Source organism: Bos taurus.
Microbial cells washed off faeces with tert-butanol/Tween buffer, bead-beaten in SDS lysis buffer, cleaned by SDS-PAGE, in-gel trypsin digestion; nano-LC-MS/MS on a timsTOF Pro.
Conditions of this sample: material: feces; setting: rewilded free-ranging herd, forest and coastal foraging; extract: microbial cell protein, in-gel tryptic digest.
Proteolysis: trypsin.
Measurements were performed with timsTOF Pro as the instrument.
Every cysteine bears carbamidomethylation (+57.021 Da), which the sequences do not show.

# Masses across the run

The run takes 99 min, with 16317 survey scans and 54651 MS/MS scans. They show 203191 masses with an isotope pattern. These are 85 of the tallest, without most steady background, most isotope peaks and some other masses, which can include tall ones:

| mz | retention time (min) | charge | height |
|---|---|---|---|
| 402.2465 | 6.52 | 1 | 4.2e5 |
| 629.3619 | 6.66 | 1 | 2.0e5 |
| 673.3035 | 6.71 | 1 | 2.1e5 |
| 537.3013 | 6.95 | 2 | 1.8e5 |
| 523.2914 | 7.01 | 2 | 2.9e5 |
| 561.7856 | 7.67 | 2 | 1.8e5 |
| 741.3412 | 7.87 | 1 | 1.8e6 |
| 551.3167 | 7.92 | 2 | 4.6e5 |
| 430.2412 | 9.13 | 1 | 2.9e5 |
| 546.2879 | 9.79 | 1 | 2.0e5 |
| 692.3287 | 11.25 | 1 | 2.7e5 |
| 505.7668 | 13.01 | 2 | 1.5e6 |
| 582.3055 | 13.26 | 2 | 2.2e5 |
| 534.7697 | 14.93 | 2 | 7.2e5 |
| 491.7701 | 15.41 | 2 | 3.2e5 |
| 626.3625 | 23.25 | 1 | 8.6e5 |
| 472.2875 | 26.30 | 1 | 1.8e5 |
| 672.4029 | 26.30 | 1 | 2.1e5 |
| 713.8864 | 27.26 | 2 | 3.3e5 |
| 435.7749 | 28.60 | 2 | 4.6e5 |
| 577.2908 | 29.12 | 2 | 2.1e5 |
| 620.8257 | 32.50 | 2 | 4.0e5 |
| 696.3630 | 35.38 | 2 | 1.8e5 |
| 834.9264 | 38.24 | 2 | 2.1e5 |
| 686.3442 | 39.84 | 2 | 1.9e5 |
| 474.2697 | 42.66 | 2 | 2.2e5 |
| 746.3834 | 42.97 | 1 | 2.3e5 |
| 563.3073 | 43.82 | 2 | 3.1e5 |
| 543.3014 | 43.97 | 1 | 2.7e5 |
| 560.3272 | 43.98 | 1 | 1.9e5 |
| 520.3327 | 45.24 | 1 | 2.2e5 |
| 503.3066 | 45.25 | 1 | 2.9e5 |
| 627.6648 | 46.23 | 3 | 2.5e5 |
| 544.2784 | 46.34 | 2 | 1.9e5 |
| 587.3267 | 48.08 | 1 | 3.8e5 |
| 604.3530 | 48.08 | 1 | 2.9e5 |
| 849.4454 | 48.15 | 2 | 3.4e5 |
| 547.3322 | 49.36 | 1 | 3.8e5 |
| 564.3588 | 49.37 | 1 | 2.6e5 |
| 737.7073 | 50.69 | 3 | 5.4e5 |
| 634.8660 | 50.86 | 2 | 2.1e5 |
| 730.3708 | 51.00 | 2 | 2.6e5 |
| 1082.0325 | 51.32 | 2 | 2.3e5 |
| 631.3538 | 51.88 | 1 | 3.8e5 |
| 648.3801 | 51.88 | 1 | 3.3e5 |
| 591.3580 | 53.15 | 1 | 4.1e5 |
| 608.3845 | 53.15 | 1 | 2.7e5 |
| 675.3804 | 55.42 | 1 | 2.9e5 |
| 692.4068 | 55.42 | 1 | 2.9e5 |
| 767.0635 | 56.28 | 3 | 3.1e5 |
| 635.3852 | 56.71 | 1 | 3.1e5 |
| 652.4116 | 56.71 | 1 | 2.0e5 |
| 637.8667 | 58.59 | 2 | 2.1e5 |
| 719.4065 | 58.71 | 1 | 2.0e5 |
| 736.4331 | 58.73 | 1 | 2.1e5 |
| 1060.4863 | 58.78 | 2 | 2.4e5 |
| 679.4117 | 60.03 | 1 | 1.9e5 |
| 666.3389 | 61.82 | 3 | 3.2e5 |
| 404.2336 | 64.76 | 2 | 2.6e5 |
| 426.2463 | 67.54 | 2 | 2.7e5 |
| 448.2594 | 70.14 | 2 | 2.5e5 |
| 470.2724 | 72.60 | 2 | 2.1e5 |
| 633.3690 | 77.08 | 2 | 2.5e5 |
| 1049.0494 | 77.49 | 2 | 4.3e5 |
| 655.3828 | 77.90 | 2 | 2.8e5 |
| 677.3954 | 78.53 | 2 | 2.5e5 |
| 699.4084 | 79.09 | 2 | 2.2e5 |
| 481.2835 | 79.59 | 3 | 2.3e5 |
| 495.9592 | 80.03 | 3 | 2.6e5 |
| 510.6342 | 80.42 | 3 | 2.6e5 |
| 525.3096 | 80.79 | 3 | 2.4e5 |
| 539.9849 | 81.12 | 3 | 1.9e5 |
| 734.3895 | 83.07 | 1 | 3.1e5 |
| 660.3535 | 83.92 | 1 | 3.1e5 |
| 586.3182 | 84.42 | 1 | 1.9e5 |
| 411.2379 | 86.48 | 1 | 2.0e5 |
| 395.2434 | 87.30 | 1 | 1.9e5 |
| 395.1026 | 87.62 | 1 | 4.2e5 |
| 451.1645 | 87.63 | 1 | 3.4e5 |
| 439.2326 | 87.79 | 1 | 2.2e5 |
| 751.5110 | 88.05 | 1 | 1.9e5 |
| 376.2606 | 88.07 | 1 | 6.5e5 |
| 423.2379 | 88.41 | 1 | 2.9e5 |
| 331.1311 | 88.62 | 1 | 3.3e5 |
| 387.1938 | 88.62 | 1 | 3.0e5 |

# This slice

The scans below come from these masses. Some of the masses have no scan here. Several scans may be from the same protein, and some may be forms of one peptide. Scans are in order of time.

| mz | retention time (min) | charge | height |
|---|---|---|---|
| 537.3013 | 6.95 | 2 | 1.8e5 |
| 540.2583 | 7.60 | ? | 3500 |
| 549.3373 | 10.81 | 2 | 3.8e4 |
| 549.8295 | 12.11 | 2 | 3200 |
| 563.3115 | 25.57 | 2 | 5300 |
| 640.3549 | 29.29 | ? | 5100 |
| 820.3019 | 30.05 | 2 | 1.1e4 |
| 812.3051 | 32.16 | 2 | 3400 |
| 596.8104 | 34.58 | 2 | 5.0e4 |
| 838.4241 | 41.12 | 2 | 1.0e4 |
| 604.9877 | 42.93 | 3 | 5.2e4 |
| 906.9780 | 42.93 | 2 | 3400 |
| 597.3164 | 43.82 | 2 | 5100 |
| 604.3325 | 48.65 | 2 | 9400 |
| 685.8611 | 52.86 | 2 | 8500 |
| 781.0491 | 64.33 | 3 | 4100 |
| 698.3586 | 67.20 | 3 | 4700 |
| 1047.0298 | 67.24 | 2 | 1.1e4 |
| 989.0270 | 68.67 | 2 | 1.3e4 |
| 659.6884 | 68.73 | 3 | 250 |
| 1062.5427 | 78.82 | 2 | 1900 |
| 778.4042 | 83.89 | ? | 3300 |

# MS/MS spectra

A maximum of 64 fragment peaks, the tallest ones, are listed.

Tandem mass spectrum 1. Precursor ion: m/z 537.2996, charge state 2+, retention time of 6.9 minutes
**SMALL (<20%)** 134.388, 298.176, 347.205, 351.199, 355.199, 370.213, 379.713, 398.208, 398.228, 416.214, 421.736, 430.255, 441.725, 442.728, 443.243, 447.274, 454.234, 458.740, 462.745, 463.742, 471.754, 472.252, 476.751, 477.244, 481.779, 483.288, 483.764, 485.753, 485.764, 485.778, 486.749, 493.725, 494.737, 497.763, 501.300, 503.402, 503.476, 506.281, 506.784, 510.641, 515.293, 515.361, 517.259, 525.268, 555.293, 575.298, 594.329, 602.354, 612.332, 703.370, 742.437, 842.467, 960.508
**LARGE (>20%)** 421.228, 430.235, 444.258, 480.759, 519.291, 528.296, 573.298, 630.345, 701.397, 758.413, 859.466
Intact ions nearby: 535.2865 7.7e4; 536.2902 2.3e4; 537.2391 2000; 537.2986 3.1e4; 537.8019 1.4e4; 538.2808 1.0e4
Assignments:
347.21  y3
444.26  y4
573.30  y5
701.40  y6
351.20  y6^2
758.41  y7
379.71  y7^2
859.47  y8
430.24  y8^2
960.51  y9
480.76  y9^2
501.30  b5
630.35  b6
555.29  y5-H2O
421.23  y8-H2O^2
471.75  y9-H2O^2
472.25  y9-NH3^2
298.18  b3-H2O
355.20  b4-H2O
483.29  b5-H2O
612.33  b6-H2O
441.73  b9-NH3^2
602.35  a6
528.30  precursor-H2O^2
416.21  internal-TGKE
Top candidate: LTTGKEPATR, 0.99

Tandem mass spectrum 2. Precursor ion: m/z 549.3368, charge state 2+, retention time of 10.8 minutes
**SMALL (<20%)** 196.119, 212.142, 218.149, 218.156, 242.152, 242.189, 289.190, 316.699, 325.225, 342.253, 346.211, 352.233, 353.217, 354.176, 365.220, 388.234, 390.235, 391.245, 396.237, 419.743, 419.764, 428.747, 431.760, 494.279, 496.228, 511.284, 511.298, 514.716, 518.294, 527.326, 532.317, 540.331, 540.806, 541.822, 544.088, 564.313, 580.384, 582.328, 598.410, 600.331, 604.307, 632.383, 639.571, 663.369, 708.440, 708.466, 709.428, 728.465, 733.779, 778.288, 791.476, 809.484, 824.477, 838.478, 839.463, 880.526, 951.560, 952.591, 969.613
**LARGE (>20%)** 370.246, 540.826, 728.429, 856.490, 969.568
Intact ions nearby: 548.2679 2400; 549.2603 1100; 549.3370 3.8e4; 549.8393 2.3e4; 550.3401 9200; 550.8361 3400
Assignments:
218.15  y2
289.19  y3
390.24  y4
518.29  y5
728.43  y7
856.49  y8
428.75  y8^2
969.57  y9
242.19  b2
370.25  b3
580.38  b5
708.44  b6
809.48  b7
880.53  b8
951.56  b9
838.48  y8-H2O
839.46  y8-NH3
419.74  y8-H2O^2
352.23  b3-H2O
353.22  b3-NH3
346.21  b6-NH3^2
791.48  b7-H2O
396.24  b7-H2O^2
431.76  b8-H2O^2
342.25  a3
540.33  precursor-H2O^2
540.83  precursor-NH3^2
242.15  internal-LQ
511.28  internal-PIQTA
582.33  internal-PIQTAA
Top candidate: KLQPIQTAAK, 0.99

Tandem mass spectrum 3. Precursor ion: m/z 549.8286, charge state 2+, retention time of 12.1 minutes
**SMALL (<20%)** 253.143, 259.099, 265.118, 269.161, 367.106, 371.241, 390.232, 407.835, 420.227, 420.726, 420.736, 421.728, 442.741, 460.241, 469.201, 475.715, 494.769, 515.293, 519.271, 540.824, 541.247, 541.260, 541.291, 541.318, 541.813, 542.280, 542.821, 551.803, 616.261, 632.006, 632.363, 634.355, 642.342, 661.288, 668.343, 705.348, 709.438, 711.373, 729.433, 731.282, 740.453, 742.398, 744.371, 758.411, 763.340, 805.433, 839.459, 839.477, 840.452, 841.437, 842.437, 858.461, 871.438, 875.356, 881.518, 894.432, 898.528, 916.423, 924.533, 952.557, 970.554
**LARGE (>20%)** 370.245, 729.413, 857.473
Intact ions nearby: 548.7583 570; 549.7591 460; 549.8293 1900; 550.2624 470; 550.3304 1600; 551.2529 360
Against scan 2, the neutral mass is about 0.98 Da heavier. Shared peaks include that scan's b3 and y4. Moved by the same mass: scan 2's b6 to 709.44, b8 to 881.52, b9 to 952.56, y5 to 519.27, y7 to 729.41.
Assignments:
390.23  y4
519.27  y5
632.36  y6
729.41  y7
857.47  y8
970.55  y9
370.25  b3
709.44  b6
881.52  b8
952.56  b9
839.46  y8-H2O
840.45  y8-NH3
420.23  y8-H2O^2
420.73  y8-NH3^2
540.82  precursor-H2O^2
541.32  precursor-NH3^2
Top candidate: KLQPIQ(deam)TAAK, 0.98

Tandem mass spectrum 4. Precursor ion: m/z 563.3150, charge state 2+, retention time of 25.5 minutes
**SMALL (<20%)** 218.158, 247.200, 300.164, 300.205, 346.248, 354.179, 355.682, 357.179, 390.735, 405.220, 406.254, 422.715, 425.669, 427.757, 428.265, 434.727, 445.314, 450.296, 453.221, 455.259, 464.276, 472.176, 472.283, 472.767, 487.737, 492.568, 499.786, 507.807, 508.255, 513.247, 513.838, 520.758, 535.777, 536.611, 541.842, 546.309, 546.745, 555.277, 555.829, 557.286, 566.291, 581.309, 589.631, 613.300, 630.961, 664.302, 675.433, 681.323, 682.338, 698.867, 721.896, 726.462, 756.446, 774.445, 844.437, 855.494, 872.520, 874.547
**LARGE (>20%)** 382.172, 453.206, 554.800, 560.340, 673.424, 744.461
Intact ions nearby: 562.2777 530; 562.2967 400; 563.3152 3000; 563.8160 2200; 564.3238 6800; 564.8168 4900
Assignments:
346.25  y3
445.31  y4
560.34  y5
673.42  y6
744.46  y7
872.52  y8
472.28  y9^2
507.81  y10^2
382.17  b4
453.21  b5
566.29  b6
681.32  b7
855.49  y8-NH3
427.76  y8-H2O^2
664.30  b7-NH3
354.18  a4
554.80  precursor-NH3^2
Top candidate: (pyro)-QAAQALDVAKK, 0.99

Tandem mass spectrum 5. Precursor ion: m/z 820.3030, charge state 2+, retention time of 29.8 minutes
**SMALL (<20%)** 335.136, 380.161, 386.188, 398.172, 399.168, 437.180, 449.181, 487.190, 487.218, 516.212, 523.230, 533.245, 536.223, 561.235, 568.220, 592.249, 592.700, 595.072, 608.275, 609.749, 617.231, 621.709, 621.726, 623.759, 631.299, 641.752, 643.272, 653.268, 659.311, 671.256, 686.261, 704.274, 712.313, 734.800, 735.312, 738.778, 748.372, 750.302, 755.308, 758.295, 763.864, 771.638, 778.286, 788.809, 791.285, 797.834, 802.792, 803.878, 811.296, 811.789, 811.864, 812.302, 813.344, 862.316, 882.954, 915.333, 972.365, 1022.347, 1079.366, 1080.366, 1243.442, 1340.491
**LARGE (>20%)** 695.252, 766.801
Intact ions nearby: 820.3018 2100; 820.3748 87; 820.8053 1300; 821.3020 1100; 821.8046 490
Assignments:
862.32  y7
1022.35  y8
1079.37  y9
621.73  y10^2
695.25  y11^2
738.78  y12^2
398.17  b3
561.24  b4
778.29  b6
686.26  y11-H2O^2
380.16  b3-H2O
811.30  precursor-H2O^2
811.79  precursor-NH3^2
Top candidate: YSFYGCYCGM(diox)SGR, 0.85

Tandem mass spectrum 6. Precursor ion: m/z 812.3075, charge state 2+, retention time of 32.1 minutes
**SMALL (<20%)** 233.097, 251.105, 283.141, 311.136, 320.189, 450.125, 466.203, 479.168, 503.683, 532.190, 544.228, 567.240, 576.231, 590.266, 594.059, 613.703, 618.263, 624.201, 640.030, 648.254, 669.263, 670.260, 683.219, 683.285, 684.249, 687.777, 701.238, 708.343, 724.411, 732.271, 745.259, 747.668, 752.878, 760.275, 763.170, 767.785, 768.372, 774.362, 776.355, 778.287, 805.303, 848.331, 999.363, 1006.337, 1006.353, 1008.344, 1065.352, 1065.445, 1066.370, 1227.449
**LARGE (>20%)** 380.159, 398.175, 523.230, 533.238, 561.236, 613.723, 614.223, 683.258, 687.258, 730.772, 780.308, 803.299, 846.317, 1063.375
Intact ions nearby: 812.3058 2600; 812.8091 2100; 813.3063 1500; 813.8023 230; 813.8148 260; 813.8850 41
Compared with scan 5, this peptide measures about 15.99 Da lighter. Shared peaks include that scan's b3, b4 and b6. Shifted by that mass, divided by the ion's charge: scan 5's y7 to 846.32, y8 to 1006.35, y9 to 1063.38, y10^2 to 613.72, y11^2 to 687.26.
Assignments:
466.20  y4
523.23  y5
683.26  y6
846.32  y7
1006.35  y8
503.68  y8^2
1063.38  y9
532.19  y9^2
613.72  y10^2
687.26  y11^2
730.77  y12^2
251.11  b2
398.18  b3
561.24  b4
618.26  b5
778.29  b6
380.16  b3-H2O
760.28  b6-H2O
533.24  a4
780.31  precursor-CH4SO^2
803.30  precursor-H2O^2
Top candidate: YSFYGCYCGM(ox)SGR, 0.99

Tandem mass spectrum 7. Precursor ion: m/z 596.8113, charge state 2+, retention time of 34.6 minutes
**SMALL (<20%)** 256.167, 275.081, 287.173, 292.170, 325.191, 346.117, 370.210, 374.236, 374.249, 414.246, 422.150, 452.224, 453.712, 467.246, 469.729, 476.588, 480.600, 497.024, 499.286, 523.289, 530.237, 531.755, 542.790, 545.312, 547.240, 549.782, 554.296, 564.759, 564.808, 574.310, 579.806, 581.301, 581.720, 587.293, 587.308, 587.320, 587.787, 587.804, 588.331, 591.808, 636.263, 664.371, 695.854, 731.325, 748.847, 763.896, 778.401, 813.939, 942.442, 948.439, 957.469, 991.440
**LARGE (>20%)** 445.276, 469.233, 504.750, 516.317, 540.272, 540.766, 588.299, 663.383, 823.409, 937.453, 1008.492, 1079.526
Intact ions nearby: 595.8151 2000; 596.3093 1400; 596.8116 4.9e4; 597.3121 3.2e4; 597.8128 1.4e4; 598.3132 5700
Assignments:
374.24  y3
445.28  y4
516.32  y5
663.38  y6
823.41  y7
937.45  y8
469.23  y8^2
1008.49  y9
504.75  y9^2
1079.53  y10
540.27  y10^2
256.17  b3
370.21  b4
530.24  b5
499.29  y5-NH3
531.76  y10-NH3^2
731.33  b7-NH3
587.80  precursor-H2O^2
588.30  precursor-NH3^2
275.08  internal-NC
346.12  internal-ANC
422.15  internal-NCF
Top candidate: IAANCFAANLK, 0.99

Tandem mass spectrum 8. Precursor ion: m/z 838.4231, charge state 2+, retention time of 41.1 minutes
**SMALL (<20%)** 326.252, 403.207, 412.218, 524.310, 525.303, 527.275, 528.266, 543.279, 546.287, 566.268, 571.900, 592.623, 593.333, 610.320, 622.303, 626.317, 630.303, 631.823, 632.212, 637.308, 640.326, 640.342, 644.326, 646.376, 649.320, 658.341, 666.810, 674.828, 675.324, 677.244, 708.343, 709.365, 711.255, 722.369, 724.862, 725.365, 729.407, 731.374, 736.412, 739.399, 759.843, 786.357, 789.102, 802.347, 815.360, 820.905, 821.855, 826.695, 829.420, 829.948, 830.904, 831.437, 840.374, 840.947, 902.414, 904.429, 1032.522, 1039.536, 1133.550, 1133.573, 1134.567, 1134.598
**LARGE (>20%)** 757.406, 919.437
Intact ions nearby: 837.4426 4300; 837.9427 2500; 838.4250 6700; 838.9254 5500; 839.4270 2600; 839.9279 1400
Assignments:
403.21  y3
566.27  y4
637.31  y5
708.34  y6
919.44  y8
1032.52  y9
1133.57  y10
674.83  y12^2
731.37  y13^2
543.28  b5
644.33  b6
757.41  b7
1039.54  b10
902.41  y8-NH3
622.30  y11-H2O^2
722.37  y13-H2O^2
626.32  b6-H2O
739.40  b7-H2O
829.42  precursor-H2O^2
675.32  y12^2 13C
1134.57  y10 13C
Top candidate: VDLSQTLPNAAYNNR, 0.99

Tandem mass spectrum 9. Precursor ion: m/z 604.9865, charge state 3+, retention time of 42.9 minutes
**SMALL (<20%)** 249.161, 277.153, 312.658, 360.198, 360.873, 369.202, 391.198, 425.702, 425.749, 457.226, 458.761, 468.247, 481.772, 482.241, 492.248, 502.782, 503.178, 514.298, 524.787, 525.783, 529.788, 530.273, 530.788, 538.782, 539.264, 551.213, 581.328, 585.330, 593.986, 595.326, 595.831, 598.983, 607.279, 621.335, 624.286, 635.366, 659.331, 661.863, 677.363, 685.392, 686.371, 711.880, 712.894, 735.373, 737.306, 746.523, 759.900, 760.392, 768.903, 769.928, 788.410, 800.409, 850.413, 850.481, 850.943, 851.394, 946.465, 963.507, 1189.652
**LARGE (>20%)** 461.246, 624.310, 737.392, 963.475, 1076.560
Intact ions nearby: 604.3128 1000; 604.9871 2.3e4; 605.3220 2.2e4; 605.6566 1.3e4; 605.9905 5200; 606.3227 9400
Assignments:
360.20  y3
461.25  y4
624.31  y5
312.66  y5^2
737.39  y6
369.20  y6^2
850.48  y7
425.75  y7^2
711.88  y12^2
768.90  y13^2
277.15  b2
391.20  b3
492.25  b4
735.37  b6
425.70  b7^2
963.48  b8
482.24  b8^2
1076.56  b9
538.78  b9^2
1189.65  b10
595.33  b10^2
607.28  y5-NH3
530.79  y9-H2O^2
759.90  y13-H2O^2
760.39  y13-NH3^2
529.79  b9-H2O^2
530.27  b9-NH3^2
249.16  a2
598.98  precursor-H2O^3
457.23  internal-DDLL
595.83  b10^2 13C
Top candidate: LYNTKDDLLLYTNAR, 0.99

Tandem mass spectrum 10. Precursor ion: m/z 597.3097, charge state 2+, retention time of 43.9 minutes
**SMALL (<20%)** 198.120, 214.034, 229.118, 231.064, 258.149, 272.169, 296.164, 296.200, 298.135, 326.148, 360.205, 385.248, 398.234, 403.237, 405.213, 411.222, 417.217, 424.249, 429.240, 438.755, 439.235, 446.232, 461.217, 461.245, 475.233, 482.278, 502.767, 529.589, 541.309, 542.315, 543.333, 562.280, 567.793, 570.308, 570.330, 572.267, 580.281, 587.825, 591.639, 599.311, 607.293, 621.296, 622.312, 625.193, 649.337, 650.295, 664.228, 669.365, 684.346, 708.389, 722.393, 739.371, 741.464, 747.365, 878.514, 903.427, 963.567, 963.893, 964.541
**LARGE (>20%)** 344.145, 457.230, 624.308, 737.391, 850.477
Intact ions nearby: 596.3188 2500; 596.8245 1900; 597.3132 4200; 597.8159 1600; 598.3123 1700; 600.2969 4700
Relative to scan 9, this peptide measures about 619.33 Da lighter. The peaks in common include scan 9's y3, y4, y5, y6 and y7. Moved by the same mass: scan 9's b8 to 344.15 (b3 here), b9 to 457.23 (b4 here), b10 to 570.31 (b5 here).
Assignments:
360.21  y3
461.25  y4
624.31  y5
737.39  y6
850.48  y7
963.57  y8
482.28  y8^2
231.06  b2
344.15  b3
457.23  b4
570.31  b5
607.29  y5-NH3
542.32  a5
229.12  internal-DL
Top candidate: DDLLLYTNAR, 0.99

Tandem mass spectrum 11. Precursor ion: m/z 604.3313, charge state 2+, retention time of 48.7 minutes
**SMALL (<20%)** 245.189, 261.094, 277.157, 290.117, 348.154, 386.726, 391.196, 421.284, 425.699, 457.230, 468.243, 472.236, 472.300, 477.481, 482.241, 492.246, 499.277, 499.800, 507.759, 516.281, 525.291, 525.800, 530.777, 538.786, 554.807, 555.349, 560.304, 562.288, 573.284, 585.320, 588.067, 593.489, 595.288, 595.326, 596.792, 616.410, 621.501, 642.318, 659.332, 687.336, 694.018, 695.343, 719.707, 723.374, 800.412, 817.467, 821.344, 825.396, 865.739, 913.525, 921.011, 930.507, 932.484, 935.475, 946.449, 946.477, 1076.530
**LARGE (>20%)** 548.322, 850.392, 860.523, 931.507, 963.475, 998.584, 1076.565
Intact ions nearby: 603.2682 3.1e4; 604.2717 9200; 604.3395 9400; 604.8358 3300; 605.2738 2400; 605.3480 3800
Relative to scan 9, the neutral mass is about 605.29 Da lighter. Recurring here: scan 9's b2, b3, b4, b7^2, b8, b8^2, b9 and b9^2. Moved by the same mass: that scan's y7 to 245.19 (y2 here).
Assignments:
245.19  y2
817.47  y7
931.51  y8
277.16  b2
391.20  b3
492.25  b4
850.39  b7
425.70  b7^2
963.48  b8
482.24  b8^2
1076.57  b9
538.79  b9^2
946.45  b8-NH3
595.33  precursor-H2O^2
457.23  internal-DDLL
Top candidate: LYNTKDDLLL, 0.99

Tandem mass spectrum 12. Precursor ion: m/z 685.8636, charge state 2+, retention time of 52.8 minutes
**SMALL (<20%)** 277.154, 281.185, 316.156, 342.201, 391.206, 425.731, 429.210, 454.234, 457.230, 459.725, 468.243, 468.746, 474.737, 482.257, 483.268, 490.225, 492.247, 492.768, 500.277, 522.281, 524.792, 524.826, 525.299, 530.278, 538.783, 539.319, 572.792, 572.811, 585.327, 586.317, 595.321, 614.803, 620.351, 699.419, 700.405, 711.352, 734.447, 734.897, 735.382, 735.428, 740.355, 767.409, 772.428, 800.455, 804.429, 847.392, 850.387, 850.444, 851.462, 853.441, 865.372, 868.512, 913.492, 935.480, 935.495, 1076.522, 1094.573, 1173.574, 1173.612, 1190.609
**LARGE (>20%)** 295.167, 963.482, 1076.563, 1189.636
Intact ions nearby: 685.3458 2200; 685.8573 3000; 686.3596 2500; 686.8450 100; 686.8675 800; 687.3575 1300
Against scan 11, this peptide measures about 163.06 Da heavier. Recurring here: that scan's b2, b4, b7, b8, b9 and b9^2. Shifted by that mass: that scan's y8 to 1094.57 (y9 here).
Assignments:
295.17  y2
1094.57  y9
277.15  b2
492.25  b4
620.35  b5
850.39  b7
963.48  b8
1076.56  b9
538.78  b9^2
1189.64  b10
595.32  b10^2
482.26  y8-NH3^2
530.28  b9-NH3^2
586.32  b10-H2O^2
935.48  a8
342.20  internal-DLL
457.23  internal-DDLL
Top candidate: LYNTKDDLLLY, 0.99

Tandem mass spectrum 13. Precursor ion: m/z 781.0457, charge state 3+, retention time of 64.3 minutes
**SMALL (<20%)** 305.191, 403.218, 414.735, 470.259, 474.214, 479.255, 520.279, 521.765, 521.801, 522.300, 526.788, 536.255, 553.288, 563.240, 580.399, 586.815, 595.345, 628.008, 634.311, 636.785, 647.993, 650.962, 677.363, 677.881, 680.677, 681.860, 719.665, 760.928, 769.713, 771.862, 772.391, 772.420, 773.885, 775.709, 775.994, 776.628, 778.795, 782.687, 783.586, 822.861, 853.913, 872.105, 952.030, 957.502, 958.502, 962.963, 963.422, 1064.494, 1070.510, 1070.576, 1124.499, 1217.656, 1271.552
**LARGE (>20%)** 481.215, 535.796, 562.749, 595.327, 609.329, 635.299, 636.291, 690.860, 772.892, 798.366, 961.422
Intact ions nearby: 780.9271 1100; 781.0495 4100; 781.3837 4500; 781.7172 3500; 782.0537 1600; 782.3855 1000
Assignments:
520.28  y5
635.30  y6
798.37  y7
961.42  y8
481.22  y8^2
1124.50  y9
562.75  y9^2
1271.55  y10
636.29  y10^2
414.74  b7^2
957.50  b8
479.26  b8^2
1070.58  b9
535.80  b9^2
1217.66  b10
609.33  b10^2
690.86  b11^2
772.39  b12^2
853.91  b13^2
526.79  b9-H2O^2
681.86  b11-H2O^2
958.50  b8 13C
Top candidate: TLNTRIEEIFYYYDTNTGK, 0.90

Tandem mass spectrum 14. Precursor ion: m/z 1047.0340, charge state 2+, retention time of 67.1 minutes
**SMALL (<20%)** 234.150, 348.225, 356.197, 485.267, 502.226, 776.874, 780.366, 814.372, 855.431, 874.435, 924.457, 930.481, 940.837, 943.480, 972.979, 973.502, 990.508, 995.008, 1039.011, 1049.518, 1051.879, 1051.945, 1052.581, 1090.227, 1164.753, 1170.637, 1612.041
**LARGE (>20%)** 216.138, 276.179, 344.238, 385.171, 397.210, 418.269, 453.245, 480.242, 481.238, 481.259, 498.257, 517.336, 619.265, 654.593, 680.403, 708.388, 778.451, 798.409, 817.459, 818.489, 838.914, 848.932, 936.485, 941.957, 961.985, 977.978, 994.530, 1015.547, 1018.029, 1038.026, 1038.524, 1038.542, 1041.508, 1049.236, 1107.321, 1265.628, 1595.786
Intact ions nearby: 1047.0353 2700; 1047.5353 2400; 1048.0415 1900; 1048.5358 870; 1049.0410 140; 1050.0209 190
Assignments:
418.27  y4
517.34  y5
680.40  y6
1052.58  y9
1595.79  y14
798.41  y14^2
848.93  y15^2
961.99  y17^2
990.51  y18^2
397.21  b4
498.26  b5
708.39  b7
1041.51  b10
216.14  y2-H2O
480.24  b5-H2O
1038.03  precursor-H2O^2
1038.52  precursor-NH3^2
385.17  internal-GPET
Top candidate: LGPETPLAM(ox)DQFPYVALSK, 0.99

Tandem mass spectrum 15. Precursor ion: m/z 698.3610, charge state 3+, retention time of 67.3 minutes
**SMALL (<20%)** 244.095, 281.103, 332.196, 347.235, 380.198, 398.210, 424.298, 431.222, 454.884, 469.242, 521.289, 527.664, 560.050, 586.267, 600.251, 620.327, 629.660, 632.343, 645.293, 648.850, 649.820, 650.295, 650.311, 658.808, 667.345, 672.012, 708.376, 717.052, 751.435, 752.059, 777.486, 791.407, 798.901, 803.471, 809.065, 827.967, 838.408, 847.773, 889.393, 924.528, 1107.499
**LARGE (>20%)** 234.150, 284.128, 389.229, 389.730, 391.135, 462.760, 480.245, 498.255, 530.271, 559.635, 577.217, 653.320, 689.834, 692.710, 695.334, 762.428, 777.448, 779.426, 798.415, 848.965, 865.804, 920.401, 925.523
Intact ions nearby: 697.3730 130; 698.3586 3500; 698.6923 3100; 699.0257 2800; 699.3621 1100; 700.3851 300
Assignments:
347.24  y3
777.45  y7
389.23  y7^2
924.53  y8
462.76  y8^2
798.42  y14^2
498.26  b5
779.43  b8
332.20  y6-NH3^2
480.25  b5-H2O
751.44  a8
Top candidate: LGPETPLAM(ox)DQFPYVALSK, 0.90

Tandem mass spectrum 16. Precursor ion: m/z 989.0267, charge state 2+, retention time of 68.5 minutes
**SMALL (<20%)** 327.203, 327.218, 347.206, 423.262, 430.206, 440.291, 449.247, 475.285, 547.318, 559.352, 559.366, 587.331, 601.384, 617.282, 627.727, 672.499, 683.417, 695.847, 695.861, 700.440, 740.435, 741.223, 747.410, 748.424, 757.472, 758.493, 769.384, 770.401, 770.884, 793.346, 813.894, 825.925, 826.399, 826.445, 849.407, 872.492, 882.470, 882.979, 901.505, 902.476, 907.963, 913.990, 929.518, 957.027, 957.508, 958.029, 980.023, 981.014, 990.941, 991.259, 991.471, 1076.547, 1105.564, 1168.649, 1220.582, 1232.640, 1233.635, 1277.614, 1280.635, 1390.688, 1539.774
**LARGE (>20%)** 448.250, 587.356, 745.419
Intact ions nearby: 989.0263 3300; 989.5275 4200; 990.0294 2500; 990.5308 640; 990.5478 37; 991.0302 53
Assignments:
347.21  y3
448.25  y4
547.32  y5
745.42  y7
901.51  y9
1105.56  y11
1220.58  y12
1277.61  y13
1390.69  y14
695.85  y14^2
769.38  y15^2
825.93  y16^2
882.47  y17^2
327.20  b3
440.29  b4
587.36  b5
700.44  b6
757.47  b7
872.49  b8
929.52  b9
1076.55  b10
1232.64  b12
423.26  b4-NH3
683.42  b6-NH3
740.44  b7-NH3
957.03  precursor-CH4SO^2
980.02  precursor-H2O^2
882.98  y17^2 13C
1233.64  b12 13C
Top candidate: NVILFLGDGM(ox)GVPTVTATR, 0.99

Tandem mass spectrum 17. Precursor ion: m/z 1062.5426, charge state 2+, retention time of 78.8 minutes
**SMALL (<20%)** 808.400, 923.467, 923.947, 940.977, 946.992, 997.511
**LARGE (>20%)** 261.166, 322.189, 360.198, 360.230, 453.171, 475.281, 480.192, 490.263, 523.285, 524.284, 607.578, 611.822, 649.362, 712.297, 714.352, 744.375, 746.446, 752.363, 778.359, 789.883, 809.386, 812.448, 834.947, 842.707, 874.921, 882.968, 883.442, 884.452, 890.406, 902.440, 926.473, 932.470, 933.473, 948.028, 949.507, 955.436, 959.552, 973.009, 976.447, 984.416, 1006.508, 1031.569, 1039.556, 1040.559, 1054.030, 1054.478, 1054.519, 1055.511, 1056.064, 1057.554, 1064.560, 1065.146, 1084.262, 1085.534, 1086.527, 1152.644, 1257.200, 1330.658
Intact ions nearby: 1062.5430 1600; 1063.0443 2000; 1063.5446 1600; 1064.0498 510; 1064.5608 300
Assignments:
322.19  y2
649.36  y5
926.47  y7
1039.56  y8
1152.64  y9
744.38  y12^2
932.47  y15^2
360.23  b3
523.29  b4
752.36  b6
809.39  b7
1085.53  b9
923.47  y15-H2O^2
923.95  y15-NH3^2
1054.03  precursor-NH3^2
Top candidate: LFVYNDGYLLNYDLVFR, 0.99

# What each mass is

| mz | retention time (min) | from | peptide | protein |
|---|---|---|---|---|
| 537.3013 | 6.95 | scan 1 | LTTGKEPATR | PLA2G2A |
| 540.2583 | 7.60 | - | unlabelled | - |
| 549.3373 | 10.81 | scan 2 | KLQPIQTAAK | ALPI |
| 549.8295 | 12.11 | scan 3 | KLQPIQ(deam)TAAK | ALPI |
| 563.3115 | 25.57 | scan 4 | (pyro)-QAAQALDVAKK | ALPI |
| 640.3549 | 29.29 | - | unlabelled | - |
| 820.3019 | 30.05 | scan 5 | YSFYGCYCGM(diox)SGR | PLA2G2A |
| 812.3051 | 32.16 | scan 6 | YSFYGCYCGM(ox)SGR | PLA2G2A |
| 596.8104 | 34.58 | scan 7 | IAANCFAANLK | PLA2G2A |
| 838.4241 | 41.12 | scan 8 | VDLSQTLPNAAYNNR | OLFM4 |
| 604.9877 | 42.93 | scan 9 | LYNTKDDLLLYTNAR | OLFM4 |
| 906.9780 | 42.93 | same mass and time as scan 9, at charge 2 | LYNTKDDLLLYTNAR | OLFM4 |
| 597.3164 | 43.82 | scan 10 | DDLLLYTNAR | OLFM4 |
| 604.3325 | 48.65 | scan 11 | LYNTKDDLLL | OLFM4 |
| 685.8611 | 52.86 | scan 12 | LYNTKDDLLLY | OLFM4 |
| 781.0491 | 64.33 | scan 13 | TLNTRIEEIFYYYDTNTGK | OLFM4 |
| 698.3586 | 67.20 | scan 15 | LGPETPLAM(ox)DQFPYVALSK | ALPI |
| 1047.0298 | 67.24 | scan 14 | LGPETPLAM(ox)DQFPYVALSK | ALPI |
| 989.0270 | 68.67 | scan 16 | NVILFLGDGM(ox)GVPTVTATR | ALPI |
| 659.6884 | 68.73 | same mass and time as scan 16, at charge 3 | NVILFLGDGM(ox)GVPTVTATR | ALPI |
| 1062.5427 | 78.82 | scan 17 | LFVYNDGYLLNYDLVFR | OLFM4 |
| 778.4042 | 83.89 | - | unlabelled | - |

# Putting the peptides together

- Scans 1, 5, 6 and 7: 3 peptides of Phospholipase A2, membrane associated (PLA2G2A, Q56JZ2). These scans cover residues 31-53 and 113-123 of its 144 residues.
- Scans 2, 3, 4, 14, 15 and 16: 4 peptides of Intestinal-type alkaline phosphatase (ALPI, P19111). These scans cover residues 34-72 and 82-100 of its 533 residues.
- Scans 8, 9, 10, 11, 12, 13 and 17: 7 peptides of Olfactomedin 4 (OLFM4, F1MVJ8). These scans cover residues 335-349, 388-402, 475-493 and 520-536 of its 540 residues.